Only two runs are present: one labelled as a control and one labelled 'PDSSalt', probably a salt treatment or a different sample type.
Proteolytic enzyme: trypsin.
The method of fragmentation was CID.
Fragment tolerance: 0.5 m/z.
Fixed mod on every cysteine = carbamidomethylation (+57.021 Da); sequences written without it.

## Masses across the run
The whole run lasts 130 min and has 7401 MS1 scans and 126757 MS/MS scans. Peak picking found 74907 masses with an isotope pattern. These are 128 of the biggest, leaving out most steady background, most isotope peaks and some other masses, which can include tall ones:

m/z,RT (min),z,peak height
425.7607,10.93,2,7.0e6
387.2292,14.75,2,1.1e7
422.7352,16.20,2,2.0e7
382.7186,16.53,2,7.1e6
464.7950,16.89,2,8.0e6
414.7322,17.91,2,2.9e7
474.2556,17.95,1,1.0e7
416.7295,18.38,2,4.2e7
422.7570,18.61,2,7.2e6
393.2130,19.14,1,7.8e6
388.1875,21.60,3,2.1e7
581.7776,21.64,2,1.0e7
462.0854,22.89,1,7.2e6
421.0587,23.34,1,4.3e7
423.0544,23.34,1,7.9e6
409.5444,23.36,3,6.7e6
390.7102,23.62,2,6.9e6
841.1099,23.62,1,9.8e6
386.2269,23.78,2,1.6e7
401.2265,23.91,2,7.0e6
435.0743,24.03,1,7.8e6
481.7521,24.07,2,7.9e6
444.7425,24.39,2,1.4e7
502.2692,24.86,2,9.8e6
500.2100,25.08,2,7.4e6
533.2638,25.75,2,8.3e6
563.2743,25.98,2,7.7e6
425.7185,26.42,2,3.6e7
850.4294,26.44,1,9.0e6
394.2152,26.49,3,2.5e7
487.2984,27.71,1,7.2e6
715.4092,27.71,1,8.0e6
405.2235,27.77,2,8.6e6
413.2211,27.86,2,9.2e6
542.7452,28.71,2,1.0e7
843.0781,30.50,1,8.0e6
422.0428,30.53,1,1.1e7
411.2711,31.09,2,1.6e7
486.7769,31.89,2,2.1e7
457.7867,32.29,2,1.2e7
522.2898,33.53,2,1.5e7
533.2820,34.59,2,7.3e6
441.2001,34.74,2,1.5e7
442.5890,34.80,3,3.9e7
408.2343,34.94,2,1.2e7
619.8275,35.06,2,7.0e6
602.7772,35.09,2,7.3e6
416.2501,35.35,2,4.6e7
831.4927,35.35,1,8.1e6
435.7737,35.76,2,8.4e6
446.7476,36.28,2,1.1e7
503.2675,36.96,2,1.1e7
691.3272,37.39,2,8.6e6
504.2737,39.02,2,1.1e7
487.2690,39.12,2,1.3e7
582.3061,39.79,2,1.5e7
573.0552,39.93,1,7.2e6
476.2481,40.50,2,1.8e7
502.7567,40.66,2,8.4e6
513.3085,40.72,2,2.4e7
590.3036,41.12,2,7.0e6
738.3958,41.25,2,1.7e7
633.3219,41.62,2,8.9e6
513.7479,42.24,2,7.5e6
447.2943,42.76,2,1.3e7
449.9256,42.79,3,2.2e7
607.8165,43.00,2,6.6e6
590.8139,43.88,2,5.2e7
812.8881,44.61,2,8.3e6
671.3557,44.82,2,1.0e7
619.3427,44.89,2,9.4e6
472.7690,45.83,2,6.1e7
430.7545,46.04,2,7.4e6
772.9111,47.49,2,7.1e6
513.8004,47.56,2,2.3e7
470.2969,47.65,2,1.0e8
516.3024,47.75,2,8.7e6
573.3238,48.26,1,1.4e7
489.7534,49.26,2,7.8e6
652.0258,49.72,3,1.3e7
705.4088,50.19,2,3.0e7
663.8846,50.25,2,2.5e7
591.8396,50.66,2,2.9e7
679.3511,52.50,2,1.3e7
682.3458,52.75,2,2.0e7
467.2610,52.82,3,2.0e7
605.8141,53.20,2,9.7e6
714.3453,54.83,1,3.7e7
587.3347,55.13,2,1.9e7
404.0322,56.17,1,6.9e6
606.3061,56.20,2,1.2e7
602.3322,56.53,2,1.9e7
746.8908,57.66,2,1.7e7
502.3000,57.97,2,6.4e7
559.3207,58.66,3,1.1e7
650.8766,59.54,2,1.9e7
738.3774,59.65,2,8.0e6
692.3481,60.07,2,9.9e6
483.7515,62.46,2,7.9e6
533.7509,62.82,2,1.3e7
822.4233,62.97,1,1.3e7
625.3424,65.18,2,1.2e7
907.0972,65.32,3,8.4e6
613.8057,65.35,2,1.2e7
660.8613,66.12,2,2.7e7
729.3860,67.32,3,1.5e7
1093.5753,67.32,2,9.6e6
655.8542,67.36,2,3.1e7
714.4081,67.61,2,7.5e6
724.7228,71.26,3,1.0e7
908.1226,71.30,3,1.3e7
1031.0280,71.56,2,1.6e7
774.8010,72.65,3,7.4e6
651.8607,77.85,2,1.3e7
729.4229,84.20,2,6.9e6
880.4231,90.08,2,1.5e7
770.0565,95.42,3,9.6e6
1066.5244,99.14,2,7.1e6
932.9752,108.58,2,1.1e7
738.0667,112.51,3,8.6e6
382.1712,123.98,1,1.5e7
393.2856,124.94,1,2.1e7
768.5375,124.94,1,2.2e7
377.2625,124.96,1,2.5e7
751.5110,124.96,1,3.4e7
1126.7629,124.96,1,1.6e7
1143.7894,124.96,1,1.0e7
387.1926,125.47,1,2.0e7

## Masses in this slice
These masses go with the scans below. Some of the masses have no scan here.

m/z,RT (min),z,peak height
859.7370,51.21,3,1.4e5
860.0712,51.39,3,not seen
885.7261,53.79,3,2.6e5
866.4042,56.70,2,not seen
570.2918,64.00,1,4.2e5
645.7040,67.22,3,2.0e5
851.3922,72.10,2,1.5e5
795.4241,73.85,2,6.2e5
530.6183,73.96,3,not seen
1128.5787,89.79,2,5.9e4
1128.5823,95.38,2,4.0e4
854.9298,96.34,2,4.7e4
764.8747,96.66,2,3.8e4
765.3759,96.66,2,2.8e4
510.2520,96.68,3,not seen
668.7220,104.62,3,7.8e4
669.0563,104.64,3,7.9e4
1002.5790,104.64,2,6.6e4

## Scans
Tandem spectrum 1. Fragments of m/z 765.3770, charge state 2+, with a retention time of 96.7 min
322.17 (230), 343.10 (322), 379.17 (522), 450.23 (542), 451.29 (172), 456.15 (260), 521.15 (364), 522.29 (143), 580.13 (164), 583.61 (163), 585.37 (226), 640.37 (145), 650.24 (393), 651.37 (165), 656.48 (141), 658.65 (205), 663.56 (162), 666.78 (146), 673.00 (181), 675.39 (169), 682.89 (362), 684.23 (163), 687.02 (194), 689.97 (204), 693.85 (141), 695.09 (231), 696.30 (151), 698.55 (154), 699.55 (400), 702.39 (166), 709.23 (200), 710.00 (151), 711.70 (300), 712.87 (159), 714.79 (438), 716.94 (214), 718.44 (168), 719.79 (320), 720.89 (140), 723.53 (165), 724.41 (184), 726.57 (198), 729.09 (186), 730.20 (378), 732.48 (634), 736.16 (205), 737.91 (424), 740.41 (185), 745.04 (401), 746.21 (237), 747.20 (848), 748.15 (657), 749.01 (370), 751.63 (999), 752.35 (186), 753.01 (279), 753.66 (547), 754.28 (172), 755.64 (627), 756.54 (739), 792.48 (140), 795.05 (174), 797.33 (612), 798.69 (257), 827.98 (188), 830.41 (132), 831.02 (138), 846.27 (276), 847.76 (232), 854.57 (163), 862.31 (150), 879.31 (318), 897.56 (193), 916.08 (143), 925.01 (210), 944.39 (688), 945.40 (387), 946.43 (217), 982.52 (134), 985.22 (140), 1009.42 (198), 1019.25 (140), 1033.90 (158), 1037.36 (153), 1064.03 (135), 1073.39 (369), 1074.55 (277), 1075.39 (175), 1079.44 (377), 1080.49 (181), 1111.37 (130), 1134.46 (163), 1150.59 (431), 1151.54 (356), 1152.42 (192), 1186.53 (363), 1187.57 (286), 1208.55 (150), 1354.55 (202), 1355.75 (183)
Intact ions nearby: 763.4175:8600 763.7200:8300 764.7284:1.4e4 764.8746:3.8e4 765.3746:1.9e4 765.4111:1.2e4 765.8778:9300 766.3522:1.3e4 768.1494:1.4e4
Assignment: DNILEFFEAAGFR at M+1
Reliability: 99%
Alternatives: n/a
Labelled peaks:
322.17  y_2
343.10  b_3
379.17  y_3
450.23  y_4
451.29  y_4 isotope
456.15  b_4
521.15  y_5
522.29  y_5 isotope
650.24  y_6
651.37  y_6 isotope
755.64  parent-H2O++
797.33  y_7
862.31  b_7-NH3
879.31  b_7
944.39  y_8
945.40  y_8 isotope
1073.39  y_9
1074.55  y_9 isotope
1079.44  b_9
1080.49  b_9 isotope
1150.59  b_10
1151.54  b_10 isotope
1186.53  y_10
1187.57  y_10 isotope
1354.55  b_12

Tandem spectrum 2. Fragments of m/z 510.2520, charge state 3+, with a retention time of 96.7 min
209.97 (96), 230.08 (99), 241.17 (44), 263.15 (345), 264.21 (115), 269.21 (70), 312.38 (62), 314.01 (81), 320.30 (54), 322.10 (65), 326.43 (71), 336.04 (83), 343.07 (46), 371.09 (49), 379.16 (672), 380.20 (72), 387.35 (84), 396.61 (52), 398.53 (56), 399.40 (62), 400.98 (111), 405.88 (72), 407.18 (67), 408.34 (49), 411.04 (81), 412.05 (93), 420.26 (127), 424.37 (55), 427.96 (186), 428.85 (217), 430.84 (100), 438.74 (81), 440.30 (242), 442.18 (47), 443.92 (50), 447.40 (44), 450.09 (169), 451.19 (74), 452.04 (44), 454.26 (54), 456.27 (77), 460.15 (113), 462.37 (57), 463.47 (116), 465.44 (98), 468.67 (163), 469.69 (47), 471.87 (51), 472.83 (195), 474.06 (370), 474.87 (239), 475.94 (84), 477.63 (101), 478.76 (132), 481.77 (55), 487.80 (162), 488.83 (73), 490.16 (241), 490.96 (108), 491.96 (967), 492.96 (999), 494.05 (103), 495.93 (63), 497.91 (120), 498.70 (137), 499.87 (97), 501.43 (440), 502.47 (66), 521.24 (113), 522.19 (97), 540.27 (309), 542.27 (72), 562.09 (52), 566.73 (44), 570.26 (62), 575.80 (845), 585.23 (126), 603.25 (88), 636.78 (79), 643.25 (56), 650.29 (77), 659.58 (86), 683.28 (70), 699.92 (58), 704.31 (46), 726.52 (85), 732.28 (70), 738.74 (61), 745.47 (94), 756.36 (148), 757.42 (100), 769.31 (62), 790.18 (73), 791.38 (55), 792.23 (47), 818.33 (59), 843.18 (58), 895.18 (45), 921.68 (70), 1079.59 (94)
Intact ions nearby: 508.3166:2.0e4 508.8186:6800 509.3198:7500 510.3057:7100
Assignment: DNILEFFEAAGFR
Reliability: 90%
Alternatives: n/a
Labelled peaks:
230.08  b_2
322.10  y_2
343.07  b_3
379.16  y_3
380.20  y_3 isotope
399.40  y_7++
440.30  b_7++
450.09  y_4
456.27  b_4
472.83  y_8++
521.24  y_5
540.27  b_9++
575.80  b_10++
585.23  b_5
732.28  b_6
1079.59  b_9

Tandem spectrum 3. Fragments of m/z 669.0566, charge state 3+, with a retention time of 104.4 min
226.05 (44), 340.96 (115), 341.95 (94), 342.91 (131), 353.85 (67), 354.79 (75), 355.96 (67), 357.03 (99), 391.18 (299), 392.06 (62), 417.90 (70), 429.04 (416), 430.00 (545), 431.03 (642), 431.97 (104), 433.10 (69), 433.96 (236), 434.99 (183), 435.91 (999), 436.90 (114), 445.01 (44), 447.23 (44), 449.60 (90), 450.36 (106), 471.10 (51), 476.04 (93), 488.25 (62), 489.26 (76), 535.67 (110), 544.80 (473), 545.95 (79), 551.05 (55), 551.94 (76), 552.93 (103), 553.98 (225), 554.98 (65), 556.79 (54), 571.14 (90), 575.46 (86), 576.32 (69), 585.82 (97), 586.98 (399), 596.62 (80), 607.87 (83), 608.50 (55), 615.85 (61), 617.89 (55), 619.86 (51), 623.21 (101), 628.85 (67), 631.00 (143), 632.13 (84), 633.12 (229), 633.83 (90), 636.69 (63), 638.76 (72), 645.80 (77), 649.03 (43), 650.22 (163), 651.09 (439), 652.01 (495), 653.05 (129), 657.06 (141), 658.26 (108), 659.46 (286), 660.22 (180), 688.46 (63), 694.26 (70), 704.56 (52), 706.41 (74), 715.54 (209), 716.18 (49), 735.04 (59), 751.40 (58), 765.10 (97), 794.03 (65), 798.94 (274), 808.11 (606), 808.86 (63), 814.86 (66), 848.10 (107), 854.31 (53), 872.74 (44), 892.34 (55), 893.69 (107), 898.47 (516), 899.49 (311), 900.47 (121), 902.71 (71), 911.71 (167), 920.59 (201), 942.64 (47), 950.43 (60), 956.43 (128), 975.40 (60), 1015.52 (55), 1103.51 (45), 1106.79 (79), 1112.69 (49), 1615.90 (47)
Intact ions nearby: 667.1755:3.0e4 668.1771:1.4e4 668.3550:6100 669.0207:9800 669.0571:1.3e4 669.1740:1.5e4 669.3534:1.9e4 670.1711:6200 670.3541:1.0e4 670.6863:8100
Assignment: QFLNILYTIPLLVVDSR at M+1
Reliability: 45%
Alternatives: n/a
Labelled peaks:
449.60  y_8++
476.04  y_4
544.80  b_9-H2O++
553.98  b_9++
556.79  y_10++
575.46  y_5
688.46  y_6
715.54  b_12++
751.40  y_13++
765.10  b_13++
808.11  y_14++
892.34  b_7
898.47  y_8
899.49  y_8 isotope
1106.79  b_9
1112.69  y_10
1615.90  y_14

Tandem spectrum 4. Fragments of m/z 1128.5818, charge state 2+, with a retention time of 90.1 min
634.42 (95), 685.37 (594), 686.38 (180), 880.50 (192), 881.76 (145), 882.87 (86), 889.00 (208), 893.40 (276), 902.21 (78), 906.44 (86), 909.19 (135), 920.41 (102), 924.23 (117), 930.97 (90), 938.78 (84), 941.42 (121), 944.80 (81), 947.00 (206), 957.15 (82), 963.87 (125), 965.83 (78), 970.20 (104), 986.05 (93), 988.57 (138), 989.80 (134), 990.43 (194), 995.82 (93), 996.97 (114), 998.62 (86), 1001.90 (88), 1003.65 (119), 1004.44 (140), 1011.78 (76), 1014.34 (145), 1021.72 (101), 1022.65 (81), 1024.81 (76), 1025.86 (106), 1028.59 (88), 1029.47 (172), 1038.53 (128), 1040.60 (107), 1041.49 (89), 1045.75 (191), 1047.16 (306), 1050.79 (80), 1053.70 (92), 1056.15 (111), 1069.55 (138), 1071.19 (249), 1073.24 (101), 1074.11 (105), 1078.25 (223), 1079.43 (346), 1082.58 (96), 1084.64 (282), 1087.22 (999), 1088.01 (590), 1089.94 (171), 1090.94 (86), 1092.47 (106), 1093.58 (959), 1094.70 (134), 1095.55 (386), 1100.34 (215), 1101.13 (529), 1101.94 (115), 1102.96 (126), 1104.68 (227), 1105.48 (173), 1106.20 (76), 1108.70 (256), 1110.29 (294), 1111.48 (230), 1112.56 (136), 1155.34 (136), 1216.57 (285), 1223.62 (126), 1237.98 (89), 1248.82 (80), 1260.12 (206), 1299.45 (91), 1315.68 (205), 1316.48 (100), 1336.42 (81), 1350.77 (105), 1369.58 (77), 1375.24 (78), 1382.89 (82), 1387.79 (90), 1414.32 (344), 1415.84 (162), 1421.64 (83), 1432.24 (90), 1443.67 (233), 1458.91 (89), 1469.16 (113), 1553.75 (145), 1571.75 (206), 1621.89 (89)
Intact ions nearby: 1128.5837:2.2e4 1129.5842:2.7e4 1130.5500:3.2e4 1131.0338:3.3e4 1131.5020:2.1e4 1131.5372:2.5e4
Assignment: YLSFLM(ox)GIVDSDTLPLNVSR
Reliability: 90%
Alternatives: n/a
Labelled peaks:
685.37  y_6
686.38  y_6 isotope
941.42  b_8
947.00  y_17++
1040.60  b_9
1041.49  b_9 isotope
1047.16  y_19++
1216.57  y_11
1315.68  y_12
1553.75  b_14-H2O
1571.75  b_14

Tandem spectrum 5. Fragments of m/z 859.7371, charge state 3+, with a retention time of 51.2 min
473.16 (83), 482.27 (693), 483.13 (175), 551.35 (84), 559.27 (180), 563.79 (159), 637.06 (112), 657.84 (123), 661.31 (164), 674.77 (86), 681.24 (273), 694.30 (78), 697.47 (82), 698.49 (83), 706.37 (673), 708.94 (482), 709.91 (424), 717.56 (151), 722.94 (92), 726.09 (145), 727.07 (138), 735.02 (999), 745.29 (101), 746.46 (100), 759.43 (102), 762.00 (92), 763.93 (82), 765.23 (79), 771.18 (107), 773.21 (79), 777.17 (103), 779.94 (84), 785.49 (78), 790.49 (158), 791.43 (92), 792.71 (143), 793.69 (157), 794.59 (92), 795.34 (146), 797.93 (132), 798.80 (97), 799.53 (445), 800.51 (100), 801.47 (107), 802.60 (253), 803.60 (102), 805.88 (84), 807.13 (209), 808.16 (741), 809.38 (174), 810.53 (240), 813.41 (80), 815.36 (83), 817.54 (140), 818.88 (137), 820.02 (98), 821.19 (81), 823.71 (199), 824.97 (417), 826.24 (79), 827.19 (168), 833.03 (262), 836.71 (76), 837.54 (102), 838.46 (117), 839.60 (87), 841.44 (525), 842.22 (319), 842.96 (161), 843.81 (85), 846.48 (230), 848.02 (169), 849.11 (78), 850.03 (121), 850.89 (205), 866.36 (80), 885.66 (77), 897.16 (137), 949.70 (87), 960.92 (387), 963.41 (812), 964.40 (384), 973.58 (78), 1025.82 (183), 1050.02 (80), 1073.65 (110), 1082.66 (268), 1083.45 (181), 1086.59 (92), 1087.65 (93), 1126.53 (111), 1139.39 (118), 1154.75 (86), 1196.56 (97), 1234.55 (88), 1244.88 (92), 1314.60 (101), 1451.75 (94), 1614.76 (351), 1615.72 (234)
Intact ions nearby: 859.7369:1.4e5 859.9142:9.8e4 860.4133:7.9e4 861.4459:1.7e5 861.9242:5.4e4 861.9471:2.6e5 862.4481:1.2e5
Assignment: VSNLNEGATSLHDLYPGGATTCGSR
Reliability: 99%
Alternatives: n/a
Labelled peaks:
482.27  y_10++
681.24  y_6
785.49  b_8
808.16  b_15++
846.48  y_16++
866.36  y_9
897.16  y_17++
960.92  y_19++
963.41  y_10
964.40  y_10 isotope
973.58  b_10
1025.82  y_20++
1050.02  b_21++
1082.66  y_21++
1086.59  b_11
1126.53  y_11
1139.39  y_22++
1451.75  b_14
1614.76  b_15
1615.72  b_15 isotope

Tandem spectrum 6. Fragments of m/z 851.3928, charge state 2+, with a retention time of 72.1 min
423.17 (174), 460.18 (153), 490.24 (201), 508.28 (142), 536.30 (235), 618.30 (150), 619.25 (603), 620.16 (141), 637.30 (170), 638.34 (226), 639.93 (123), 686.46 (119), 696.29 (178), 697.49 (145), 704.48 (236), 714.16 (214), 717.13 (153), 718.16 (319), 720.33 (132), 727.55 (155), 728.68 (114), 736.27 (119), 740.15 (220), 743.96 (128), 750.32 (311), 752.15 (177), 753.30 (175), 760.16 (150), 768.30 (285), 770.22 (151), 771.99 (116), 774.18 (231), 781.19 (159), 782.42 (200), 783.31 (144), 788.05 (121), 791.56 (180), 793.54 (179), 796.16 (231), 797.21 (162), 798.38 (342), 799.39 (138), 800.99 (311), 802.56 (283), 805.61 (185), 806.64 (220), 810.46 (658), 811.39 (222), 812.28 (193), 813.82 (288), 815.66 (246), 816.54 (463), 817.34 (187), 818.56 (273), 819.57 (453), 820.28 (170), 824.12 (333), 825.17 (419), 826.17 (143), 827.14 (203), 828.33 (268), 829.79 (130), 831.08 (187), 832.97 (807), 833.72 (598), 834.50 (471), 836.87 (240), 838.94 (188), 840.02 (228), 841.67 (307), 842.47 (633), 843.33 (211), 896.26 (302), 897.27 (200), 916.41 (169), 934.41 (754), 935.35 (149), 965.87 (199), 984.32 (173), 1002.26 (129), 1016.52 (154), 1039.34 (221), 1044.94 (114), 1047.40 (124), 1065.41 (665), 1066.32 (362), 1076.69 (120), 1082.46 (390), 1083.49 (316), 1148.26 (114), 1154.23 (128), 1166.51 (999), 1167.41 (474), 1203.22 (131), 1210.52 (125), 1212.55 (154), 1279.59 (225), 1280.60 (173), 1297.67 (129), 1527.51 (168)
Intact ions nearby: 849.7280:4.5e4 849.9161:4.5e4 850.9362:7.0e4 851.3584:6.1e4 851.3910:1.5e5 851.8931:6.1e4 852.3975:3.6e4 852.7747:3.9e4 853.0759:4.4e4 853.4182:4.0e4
Assignment: GFAFITMDTVEDAER
Reliability: 99%
Alternatives: n/a
Labelled peaks:
423.17  b_4
490.24  y_4
508.28  a_5
536.30  b_5
619.25  y_5
620.16  y_5 isotope
637.30  b_6
718.16  y_6
750.32  b_7-H2O
768.30  b_7
842.47  parent-H2O++
916.41  y_8-H2O
934.41  y_8
935.35  y_8 isotope
1047.40  y_9-H2O
1065.41  y_9
1066.32  y_9 isotope
1166.51  y_10
1167.41  y_10 isotope
1212.55  b_11
1279.59  y_11
1280.60  y_11 isotope

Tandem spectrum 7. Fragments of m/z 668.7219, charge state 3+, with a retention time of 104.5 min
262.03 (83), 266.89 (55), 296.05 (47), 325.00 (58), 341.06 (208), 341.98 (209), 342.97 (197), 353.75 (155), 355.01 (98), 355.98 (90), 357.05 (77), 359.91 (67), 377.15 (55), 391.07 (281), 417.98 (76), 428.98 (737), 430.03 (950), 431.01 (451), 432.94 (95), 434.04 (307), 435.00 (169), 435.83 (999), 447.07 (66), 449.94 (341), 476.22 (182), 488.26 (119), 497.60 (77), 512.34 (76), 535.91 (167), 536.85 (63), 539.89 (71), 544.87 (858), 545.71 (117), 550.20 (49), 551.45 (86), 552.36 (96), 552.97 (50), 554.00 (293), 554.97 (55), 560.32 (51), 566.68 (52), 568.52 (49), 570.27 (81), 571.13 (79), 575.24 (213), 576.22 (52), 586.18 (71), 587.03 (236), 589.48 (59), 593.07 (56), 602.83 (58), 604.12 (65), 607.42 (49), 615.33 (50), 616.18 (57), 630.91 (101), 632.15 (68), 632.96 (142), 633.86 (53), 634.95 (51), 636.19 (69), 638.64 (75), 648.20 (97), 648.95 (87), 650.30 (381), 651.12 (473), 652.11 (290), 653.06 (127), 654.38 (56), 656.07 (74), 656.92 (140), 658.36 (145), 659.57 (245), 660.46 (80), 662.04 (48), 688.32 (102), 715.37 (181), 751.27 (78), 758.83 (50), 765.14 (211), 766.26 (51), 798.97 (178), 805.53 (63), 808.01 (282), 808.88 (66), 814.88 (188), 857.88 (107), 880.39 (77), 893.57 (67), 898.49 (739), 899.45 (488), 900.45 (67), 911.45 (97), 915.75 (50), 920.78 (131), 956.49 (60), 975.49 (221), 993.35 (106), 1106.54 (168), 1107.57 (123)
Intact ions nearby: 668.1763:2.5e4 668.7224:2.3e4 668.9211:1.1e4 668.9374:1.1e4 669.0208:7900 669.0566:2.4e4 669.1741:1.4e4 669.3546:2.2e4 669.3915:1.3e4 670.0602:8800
Assignment: QFLNILYTIPLLVVDSR
Reliability: 90%
Alternatives: n/a
Labelled peaks:
262.03  y_2
377.15  y_3
449.94  y_8++
476.22  y_4
488.26  b_8-H2O++
544.87  b_9-H2O++
554.00  b_9++
575.24  y_5
576.22  y_5 isotope
616.18  b_5
688.32  y_6
715.37  b_12++
765.14  b_13++
898.49  y_8
899.45  y_8 isotope
975.49  b_8-H2O
993.35  b_8
1106.54  b_9
1107.57  b_9 isotope

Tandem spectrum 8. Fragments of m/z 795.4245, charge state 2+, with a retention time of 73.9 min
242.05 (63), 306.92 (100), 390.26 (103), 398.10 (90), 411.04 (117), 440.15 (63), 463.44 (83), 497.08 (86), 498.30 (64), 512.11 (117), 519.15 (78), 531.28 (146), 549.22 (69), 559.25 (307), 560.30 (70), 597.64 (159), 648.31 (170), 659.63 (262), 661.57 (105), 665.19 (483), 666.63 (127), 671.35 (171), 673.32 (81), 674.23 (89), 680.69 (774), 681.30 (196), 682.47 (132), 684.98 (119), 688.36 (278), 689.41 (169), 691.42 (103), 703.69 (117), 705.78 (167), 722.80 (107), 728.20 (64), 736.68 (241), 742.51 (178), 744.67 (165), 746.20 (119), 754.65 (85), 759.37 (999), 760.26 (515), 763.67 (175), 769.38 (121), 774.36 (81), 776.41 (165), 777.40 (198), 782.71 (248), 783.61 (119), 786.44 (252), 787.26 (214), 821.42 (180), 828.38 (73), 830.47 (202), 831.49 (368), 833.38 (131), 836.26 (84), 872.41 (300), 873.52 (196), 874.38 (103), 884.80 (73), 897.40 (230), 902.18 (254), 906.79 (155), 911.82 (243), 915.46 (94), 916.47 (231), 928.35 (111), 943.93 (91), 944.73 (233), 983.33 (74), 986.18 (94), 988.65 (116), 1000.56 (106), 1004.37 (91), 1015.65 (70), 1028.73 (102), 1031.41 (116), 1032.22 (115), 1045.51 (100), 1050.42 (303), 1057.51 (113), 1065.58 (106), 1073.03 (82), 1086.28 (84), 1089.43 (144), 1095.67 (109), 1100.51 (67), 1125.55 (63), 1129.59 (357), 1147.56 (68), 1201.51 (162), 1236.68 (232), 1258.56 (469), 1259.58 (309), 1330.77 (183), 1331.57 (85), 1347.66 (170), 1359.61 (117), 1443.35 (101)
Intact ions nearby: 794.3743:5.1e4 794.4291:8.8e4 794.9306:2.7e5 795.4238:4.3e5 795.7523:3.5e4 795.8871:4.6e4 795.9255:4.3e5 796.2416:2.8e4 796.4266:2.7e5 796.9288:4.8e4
Assignment: LFAEEQLAEDLALK
Reliability: 99%
Alternatives: n/a
Labelled peaks:
242.05  y_2-H2O
559.25  y_5
560.30  y_5 isotope
665.19  y_12++
671.35  y_6-NH3
688.36  y_6
759.37  y_7
760.26  y_7 isotope
786.44  parent-H2O++
831.49  b_7
872.41  y_8
873.52  y_8 isotope
1000.56  y_9
1031.41  b_9
1129.59  y_10
1258.56  y_11

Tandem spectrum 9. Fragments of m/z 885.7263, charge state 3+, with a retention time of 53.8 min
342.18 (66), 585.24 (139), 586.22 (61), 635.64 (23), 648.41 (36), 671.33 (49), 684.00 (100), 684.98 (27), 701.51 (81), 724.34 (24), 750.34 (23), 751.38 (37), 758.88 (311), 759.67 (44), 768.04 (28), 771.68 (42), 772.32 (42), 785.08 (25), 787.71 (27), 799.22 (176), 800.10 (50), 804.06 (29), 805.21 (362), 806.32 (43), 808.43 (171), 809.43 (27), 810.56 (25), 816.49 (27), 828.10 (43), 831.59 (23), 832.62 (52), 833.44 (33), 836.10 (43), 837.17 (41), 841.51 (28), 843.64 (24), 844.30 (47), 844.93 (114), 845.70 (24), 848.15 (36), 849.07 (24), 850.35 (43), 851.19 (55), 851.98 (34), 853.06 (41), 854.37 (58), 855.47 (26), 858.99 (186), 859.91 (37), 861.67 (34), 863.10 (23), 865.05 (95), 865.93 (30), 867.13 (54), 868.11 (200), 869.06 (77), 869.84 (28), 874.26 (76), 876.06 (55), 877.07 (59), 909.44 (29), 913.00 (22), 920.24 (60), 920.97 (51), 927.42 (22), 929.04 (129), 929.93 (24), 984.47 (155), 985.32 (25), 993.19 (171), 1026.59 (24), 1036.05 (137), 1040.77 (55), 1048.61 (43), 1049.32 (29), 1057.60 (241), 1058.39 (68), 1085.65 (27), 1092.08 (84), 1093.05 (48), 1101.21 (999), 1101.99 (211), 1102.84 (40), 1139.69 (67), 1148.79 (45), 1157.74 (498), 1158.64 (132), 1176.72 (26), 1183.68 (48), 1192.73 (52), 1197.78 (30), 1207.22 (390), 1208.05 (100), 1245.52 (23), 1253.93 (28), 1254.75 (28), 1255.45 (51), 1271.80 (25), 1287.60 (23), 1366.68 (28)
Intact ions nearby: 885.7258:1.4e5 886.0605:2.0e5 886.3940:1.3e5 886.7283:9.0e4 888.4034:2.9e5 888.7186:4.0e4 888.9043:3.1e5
Assignment: LEVLSEQQLVDCDHECDPSEPR
Reliability: 99%
Alternatives: n/a
Labelled peaks:
342.18  b_3
585.24  y_5
586.22  y_5 isotope
671.33  b_6
701.51  y_11++
758.88  y_12++
805.21  y_20+++
808.43  y_13++
865.05  y_14++
927.42  b_8
929.04  y_15++
993.19  y_16++
1036.05  b_17++
1057.60  y_17++
1092.08  y_18-H2O++
1101.21  y_18++
1139.69  b_10
1157.74  y_19++
1207.22  y_20++
1254.75  b_11

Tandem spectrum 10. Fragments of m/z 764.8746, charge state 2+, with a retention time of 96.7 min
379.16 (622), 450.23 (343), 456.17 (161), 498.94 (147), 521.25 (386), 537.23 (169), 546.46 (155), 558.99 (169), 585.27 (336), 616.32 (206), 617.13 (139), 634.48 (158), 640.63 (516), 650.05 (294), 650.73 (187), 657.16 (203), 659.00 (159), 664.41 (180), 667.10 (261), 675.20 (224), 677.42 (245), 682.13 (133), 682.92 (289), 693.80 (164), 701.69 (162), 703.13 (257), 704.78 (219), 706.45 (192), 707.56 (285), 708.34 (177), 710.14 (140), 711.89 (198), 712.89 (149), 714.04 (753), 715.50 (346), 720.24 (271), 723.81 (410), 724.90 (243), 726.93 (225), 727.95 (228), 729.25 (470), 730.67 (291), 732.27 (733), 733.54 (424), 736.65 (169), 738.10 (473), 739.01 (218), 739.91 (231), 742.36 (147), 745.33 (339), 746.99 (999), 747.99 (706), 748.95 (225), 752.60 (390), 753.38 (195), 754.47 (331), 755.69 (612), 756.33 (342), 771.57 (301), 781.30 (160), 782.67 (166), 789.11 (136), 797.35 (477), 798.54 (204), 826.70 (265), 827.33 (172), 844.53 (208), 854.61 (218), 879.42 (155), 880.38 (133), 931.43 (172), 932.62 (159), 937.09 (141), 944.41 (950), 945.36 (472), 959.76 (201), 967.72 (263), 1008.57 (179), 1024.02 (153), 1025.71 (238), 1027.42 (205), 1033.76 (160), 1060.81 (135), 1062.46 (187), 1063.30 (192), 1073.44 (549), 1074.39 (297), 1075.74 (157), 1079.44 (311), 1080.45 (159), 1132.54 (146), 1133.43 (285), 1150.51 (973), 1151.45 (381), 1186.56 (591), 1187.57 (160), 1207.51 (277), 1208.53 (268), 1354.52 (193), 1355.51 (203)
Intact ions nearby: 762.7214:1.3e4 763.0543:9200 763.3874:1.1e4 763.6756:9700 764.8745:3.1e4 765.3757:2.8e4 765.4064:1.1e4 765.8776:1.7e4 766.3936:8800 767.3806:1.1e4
Same neutral mass as scan 2, in a different charge state and at about the same time. The peaks in common include that scan's b_4, b_5, b_6, b_9, y_3, y_4 and y_5.
Assignment: DNILEFFEAAGFR
Reliability: 99%
Alternatives: n/a
Labelled peaks:
379.16  y_3
450.23  y_4
456.17  b_4
521.25  y_5
537.23  y_9++
585.27  b_5
707.56  y_12++
732.27  b_6
755.69  parent-H2O++
797.35  y_7
798.54  y_7 isotope
879.42  b_7
944.41  y_8
945.36  y_8 isotope
1062.46  b_9-NH3
1073.44  y_9
1074.39  y_9 isotope
1079.44  b_9
1080.45  b_9 isotope
1132.54  b_10-H2O
1133.43  b_10-NH3
1150.51  b_10
1151.45  b_10 isotope
1186.56  y_10
1187.57  y_10 isotope
1207.51  b_11
1354.52  b_12
1355.51  b_12 isotope

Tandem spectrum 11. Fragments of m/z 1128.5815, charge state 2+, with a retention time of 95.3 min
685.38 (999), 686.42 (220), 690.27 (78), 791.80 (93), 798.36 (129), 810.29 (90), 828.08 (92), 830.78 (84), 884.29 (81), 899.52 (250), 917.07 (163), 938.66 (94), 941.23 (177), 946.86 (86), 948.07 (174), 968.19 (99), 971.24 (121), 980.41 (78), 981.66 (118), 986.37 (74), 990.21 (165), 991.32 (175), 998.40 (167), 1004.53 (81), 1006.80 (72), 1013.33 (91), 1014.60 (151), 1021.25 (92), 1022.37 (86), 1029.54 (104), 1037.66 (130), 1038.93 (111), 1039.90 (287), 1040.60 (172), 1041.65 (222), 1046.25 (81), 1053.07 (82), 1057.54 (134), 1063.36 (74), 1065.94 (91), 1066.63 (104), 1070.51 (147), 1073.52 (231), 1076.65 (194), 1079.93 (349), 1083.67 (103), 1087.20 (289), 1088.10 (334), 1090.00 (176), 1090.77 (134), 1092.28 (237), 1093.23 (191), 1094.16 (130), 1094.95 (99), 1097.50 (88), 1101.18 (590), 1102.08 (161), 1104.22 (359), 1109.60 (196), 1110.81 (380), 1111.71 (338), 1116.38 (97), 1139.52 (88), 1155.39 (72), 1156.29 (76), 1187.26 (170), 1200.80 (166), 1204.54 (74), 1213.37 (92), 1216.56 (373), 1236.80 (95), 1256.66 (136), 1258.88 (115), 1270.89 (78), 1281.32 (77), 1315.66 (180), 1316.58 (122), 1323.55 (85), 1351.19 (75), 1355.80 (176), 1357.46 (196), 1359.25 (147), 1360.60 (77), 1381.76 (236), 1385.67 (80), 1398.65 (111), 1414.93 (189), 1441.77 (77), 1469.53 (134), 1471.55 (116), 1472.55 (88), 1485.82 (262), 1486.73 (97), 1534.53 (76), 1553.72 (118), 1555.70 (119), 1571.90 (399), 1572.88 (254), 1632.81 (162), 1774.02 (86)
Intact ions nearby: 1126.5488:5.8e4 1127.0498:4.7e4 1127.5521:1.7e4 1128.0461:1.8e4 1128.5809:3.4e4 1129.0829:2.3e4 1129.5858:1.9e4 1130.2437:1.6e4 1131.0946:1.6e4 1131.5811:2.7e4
The same precursor as scan 4, but 5 min later. Recurring here: that scan's b_9, b_14, y_6, y_11 and y_12.
Assignment: YLSFLM(ox)GIVDSDTLPLNVSR
Reliability: 99%
Alternatives: n/a
Labelled peaks:
685.38  y_6
686.42  y_6 isotope
798.36  y_7
810.29  b_7-H2O
899.52  y_8
1014.60  y_9
1040.60  b_9
1216.56  y_11
1315.66  y_12
1316.58  y_12 isotope
1485.82  y_14
1486.73  y_14 isotope
1553.72  b_14-H2O
1571.90  b_14
1572.88  b_14 isotope
1632.81  y_15

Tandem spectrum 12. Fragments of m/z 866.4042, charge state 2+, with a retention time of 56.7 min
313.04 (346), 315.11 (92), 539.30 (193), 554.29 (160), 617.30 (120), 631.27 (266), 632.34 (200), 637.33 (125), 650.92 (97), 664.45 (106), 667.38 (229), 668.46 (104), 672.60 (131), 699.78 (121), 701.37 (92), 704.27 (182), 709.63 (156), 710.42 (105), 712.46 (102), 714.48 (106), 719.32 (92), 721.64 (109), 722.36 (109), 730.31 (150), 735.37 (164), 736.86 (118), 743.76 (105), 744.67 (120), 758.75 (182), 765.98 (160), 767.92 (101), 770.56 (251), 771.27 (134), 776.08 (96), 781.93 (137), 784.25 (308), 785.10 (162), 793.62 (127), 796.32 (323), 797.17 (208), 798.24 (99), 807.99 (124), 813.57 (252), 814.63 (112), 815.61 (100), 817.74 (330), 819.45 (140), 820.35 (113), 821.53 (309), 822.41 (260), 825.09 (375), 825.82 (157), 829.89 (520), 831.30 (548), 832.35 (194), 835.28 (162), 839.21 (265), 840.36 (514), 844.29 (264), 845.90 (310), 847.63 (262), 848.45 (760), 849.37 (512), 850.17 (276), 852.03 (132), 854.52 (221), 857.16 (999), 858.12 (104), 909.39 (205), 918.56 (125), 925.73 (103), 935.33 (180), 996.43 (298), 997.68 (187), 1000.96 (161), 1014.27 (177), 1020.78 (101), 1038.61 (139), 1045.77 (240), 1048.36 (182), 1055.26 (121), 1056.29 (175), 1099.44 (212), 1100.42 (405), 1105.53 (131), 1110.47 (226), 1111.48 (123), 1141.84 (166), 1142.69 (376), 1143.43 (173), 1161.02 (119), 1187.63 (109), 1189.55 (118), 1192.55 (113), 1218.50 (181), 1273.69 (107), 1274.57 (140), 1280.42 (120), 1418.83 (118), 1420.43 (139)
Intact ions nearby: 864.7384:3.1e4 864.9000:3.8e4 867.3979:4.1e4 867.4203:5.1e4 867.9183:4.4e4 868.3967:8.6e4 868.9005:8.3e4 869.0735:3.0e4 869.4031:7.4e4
Assignment: SLADAYNSLEQSNYR at M+1
Reliability: 99%
Alternatives: n/a
Labelled peaks:
539.30  y_4
637.33  y_10++
667.38  y_5
668.46  y_5 isotope
730.31  y_12++
735.37  b_7
765.98  y_13++
796.32  y_6
797.17  y_6 isotope
857.16  parent-H2O++
909.39  y_7
935.33  b_9
996.43  y_8
1110.47  y_9
1111.48  y_9 isotope
1192.55  b_11
1273.69  y_10

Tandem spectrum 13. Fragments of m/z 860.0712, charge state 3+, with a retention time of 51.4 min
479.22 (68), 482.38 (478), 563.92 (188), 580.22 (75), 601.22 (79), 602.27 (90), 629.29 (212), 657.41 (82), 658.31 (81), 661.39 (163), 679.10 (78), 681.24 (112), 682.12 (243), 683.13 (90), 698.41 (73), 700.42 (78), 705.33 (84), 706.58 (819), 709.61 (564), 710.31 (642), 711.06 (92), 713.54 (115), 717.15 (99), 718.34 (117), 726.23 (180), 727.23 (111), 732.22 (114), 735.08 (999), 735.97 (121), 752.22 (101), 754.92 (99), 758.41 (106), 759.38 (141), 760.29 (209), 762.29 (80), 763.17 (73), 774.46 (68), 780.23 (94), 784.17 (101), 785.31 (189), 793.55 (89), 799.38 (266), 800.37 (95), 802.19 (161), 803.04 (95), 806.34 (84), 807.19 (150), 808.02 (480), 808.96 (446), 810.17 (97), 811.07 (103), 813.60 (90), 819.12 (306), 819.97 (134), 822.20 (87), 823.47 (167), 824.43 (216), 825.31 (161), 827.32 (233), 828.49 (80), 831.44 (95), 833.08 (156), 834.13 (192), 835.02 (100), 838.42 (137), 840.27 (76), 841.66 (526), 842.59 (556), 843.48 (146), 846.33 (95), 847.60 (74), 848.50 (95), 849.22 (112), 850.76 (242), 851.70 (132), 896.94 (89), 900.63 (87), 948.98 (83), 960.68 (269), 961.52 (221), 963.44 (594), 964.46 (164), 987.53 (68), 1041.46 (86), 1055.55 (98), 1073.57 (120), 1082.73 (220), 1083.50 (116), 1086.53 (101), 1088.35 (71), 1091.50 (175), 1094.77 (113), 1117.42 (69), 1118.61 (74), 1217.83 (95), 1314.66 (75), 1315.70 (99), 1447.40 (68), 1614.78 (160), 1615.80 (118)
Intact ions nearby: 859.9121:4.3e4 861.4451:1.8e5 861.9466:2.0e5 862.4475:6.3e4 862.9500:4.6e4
Assignment: VSNLNEGATSLHDLYPGGATTCGSR at M+1
Reliability: 99%
Alternatives: n/a
Labelled peaks:
479.22  y_4
482.38  y_10++
563.92  y_11++
580.22  y_5
657.41  b_6
681.24  y_6
726.23  b_14++
752.22  y_7
785.31  b_8
808.02  b_15++
846.33  y_16++
847.60  b_16-H2O++
896.94  y_17++
948.98  b_19++
963.44  y_10
964.46  y_10 isotope
1082.73  y_21++
1086.53  b_11
1614.78  b_15
1615.80  b_15 isotope

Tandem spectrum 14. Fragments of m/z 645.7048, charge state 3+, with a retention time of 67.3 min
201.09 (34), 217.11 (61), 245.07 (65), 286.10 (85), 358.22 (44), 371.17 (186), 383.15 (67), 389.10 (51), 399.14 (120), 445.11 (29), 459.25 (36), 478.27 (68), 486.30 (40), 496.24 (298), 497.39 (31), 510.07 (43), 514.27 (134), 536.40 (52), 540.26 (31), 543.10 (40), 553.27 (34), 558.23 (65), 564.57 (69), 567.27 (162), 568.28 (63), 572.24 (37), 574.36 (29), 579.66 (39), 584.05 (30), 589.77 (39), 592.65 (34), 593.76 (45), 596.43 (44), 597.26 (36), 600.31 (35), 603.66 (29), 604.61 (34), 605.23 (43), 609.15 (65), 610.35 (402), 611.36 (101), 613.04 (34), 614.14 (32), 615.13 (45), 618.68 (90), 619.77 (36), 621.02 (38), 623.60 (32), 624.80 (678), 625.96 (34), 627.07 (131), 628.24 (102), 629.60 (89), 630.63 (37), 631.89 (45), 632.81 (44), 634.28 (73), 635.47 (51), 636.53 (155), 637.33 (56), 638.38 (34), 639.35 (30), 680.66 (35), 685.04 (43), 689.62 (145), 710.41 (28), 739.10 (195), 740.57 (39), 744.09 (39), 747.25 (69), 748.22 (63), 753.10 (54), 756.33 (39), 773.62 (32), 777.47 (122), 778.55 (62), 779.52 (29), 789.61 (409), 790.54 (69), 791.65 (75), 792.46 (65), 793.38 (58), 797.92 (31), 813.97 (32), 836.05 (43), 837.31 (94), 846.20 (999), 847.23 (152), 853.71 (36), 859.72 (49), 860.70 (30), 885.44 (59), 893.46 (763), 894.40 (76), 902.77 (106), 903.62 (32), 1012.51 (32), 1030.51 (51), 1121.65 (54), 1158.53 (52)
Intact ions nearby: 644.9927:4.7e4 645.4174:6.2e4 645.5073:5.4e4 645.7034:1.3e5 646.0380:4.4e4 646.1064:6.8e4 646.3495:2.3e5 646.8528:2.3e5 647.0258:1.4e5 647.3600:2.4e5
Assignment: MLLTVDEDLKPLPVPVR
Reliability: 99%
Alternatives: n/a
Labelled peaks:
217.11  a_2
245.07  b_2
358.22  b_3
371.17  y_3
567.27  y_5
568.28  y_5 isotope
689.62  y_12++
739.10  y_13++
777.47  y_7
778.55  y_7 isotope
789.61  y_14++
837.31  y_15-H2O++ or y_15-NH3++
846.20  y_15++
893.46  y_16-H2O++
902.77  y_16++
1030.51  b_9
1158.53  b_10

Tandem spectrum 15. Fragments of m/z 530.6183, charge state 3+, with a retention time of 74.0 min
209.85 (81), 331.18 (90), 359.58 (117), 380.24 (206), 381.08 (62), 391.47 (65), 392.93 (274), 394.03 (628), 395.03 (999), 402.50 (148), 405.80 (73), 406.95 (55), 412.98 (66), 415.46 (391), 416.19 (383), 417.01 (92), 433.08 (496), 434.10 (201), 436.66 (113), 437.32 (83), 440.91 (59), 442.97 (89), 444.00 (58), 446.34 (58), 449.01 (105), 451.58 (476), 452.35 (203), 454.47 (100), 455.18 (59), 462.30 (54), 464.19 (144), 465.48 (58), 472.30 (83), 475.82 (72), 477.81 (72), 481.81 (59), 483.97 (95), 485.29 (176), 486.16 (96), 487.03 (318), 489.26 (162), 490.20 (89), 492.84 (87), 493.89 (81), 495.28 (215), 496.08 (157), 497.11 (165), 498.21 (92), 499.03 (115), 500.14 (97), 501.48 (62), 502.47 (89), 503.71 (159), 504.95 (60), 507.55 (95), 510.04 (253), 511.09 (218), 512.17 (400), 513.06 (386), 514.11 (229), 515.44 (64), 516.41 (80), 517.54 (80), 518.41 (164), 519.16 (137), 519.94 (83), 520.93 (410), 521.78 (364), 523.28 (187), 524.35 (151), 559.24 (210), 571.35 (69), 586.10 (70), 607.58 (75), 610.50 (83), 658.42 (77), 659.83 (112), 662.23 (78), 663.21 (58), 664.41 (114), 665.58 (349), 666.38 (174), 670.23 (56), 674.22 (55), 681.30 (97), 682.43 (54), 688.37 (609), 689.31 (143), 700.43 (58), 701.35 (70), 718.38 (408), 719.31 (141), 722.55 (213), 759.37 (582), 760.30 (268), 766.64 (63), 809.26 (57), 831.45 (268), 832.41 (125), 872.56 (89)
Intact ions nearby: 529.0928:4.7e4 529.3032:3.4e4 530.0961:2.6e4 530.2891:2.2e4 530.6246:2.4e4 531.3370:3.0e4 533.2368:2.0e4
Same neutral mass as scan 8, at another charge and at about the same time. Shared peaks include scan 8's b_7, y_5, y_6, y_7, y_8 and y_12++.
Assignment: LFAEEQLAEDLALK
Reliability: 99%
Alternatives: n/a
Labelled peaks:
331.18  y_3
380.24  y_7++
416.19  b_7++
436.66  y_8++
451.58  b_8++
516.41  b_9++
559.24  y_5
665.58  y_12++
688.37  y_6
689.31  y_6 isotope
701.35  b_6-NH3
718.38  b_6
719.31  b_6 isotope
722.55  b_13++
759.37  y_7
760.30  y_7 isotope
831.45  b_7
832.41  b_7 isotope
872.56  y_8

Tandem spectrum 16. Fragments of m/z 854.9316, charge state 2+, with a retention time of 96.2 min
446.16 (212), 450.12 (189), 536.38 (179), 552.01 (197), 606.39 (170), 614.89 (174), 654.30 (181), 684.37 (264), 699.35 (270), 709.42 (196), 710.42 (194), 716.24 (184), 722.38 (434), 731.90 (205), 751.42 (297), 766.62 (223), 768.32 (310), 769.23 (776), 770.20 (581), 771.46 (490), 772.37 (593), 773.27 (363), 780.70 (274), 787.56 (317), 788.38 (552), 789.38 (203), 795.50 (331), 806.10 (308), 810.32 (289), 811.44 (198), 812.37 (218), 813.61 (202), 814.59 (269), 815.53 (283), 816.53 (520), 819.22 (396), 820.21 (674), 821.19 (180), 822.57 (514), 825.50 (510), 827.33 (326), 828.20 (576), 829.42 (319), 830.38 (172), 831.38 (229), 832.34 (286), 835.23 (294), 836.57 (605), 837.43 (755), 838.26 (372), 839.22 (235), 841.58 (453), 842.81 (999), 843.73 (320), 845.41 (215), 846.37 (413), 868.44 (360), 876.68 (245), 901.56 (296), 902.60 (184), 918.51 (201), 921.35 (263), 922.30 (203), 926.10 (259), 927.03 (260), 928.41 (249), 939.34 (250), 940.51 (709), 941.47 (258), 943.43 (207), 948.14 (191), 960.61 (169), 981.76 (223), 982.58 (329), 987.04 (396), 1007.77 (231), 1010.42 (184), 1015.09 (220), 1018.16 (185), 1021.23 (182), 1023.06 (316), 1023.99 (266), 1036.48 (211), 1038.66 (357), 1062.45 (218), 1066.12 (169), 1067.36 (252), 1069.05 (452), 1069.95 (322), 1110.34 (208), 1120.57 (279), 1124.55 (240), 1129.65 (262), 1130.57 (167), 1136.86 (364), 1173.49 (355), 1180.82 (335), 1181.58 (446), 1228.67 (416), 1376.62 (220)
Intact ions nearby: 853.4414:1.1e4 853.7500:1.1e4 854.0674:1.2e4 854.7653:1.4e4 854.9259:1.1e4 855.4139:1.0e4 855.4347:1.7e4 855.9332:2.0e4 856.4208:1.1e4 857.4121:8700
Assignment: MDAYVDLLNDILSAR
Reliability: 90%
Alternatives: n/a
Labelled peaks:
446.16  y_4
614.89  y_11++
731.90  y_13++
788.38  y_7
789.38  y_7 isotope
846.37  parent-H2O++
901.56  y_8
902.60  y_8 isotope
921.35  b_8
1129.65  y_10
1130.57  y_10 isotope
1228.67  y_11
1376.62  b_12

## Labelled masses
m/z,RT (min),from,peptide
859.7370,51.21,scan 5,VSNLNEGATSLHDLYPGGATTCGSR
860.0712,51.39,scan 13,VSNLNEGATSLHDLYPGGATTCGSR at M+1
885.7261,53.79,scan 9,LEVLSEQQLVDCDHECDPSEPR
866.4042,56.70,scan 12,SLADAYNSLEQSNYR at M+1
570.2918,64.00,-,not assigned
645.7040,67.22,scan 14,MLLTVDEDLKPLPVPVR
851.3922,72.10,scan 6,GFAFITMDTVEDAER
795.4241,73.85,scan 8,LFAEEQLAEDLALK
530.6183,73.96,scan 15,LFAEEQLAEDLALK
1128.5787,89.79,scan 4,YLSFLM(ox)GIVDSDTLPLNVSR
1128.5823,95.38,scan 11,YLSFLM(ox)GIVDSDTLPLNVSR
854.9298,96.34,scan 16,MDAYVDLLNDILSAR
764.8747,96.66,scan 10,DNILEFFEAAGFR
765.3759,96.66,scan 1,DNILEFFEAAGFR at M+1
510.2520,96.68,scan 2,DNILEFFEAAGFR
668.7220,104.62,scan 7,QFLNILYTIPLLVVDSR
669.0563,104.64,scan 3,QFLNILYTIPLLVVDSR at M+1 (only a guess)
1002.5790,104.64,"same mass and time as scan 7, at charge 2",QFLNILYTIPLLVVDSR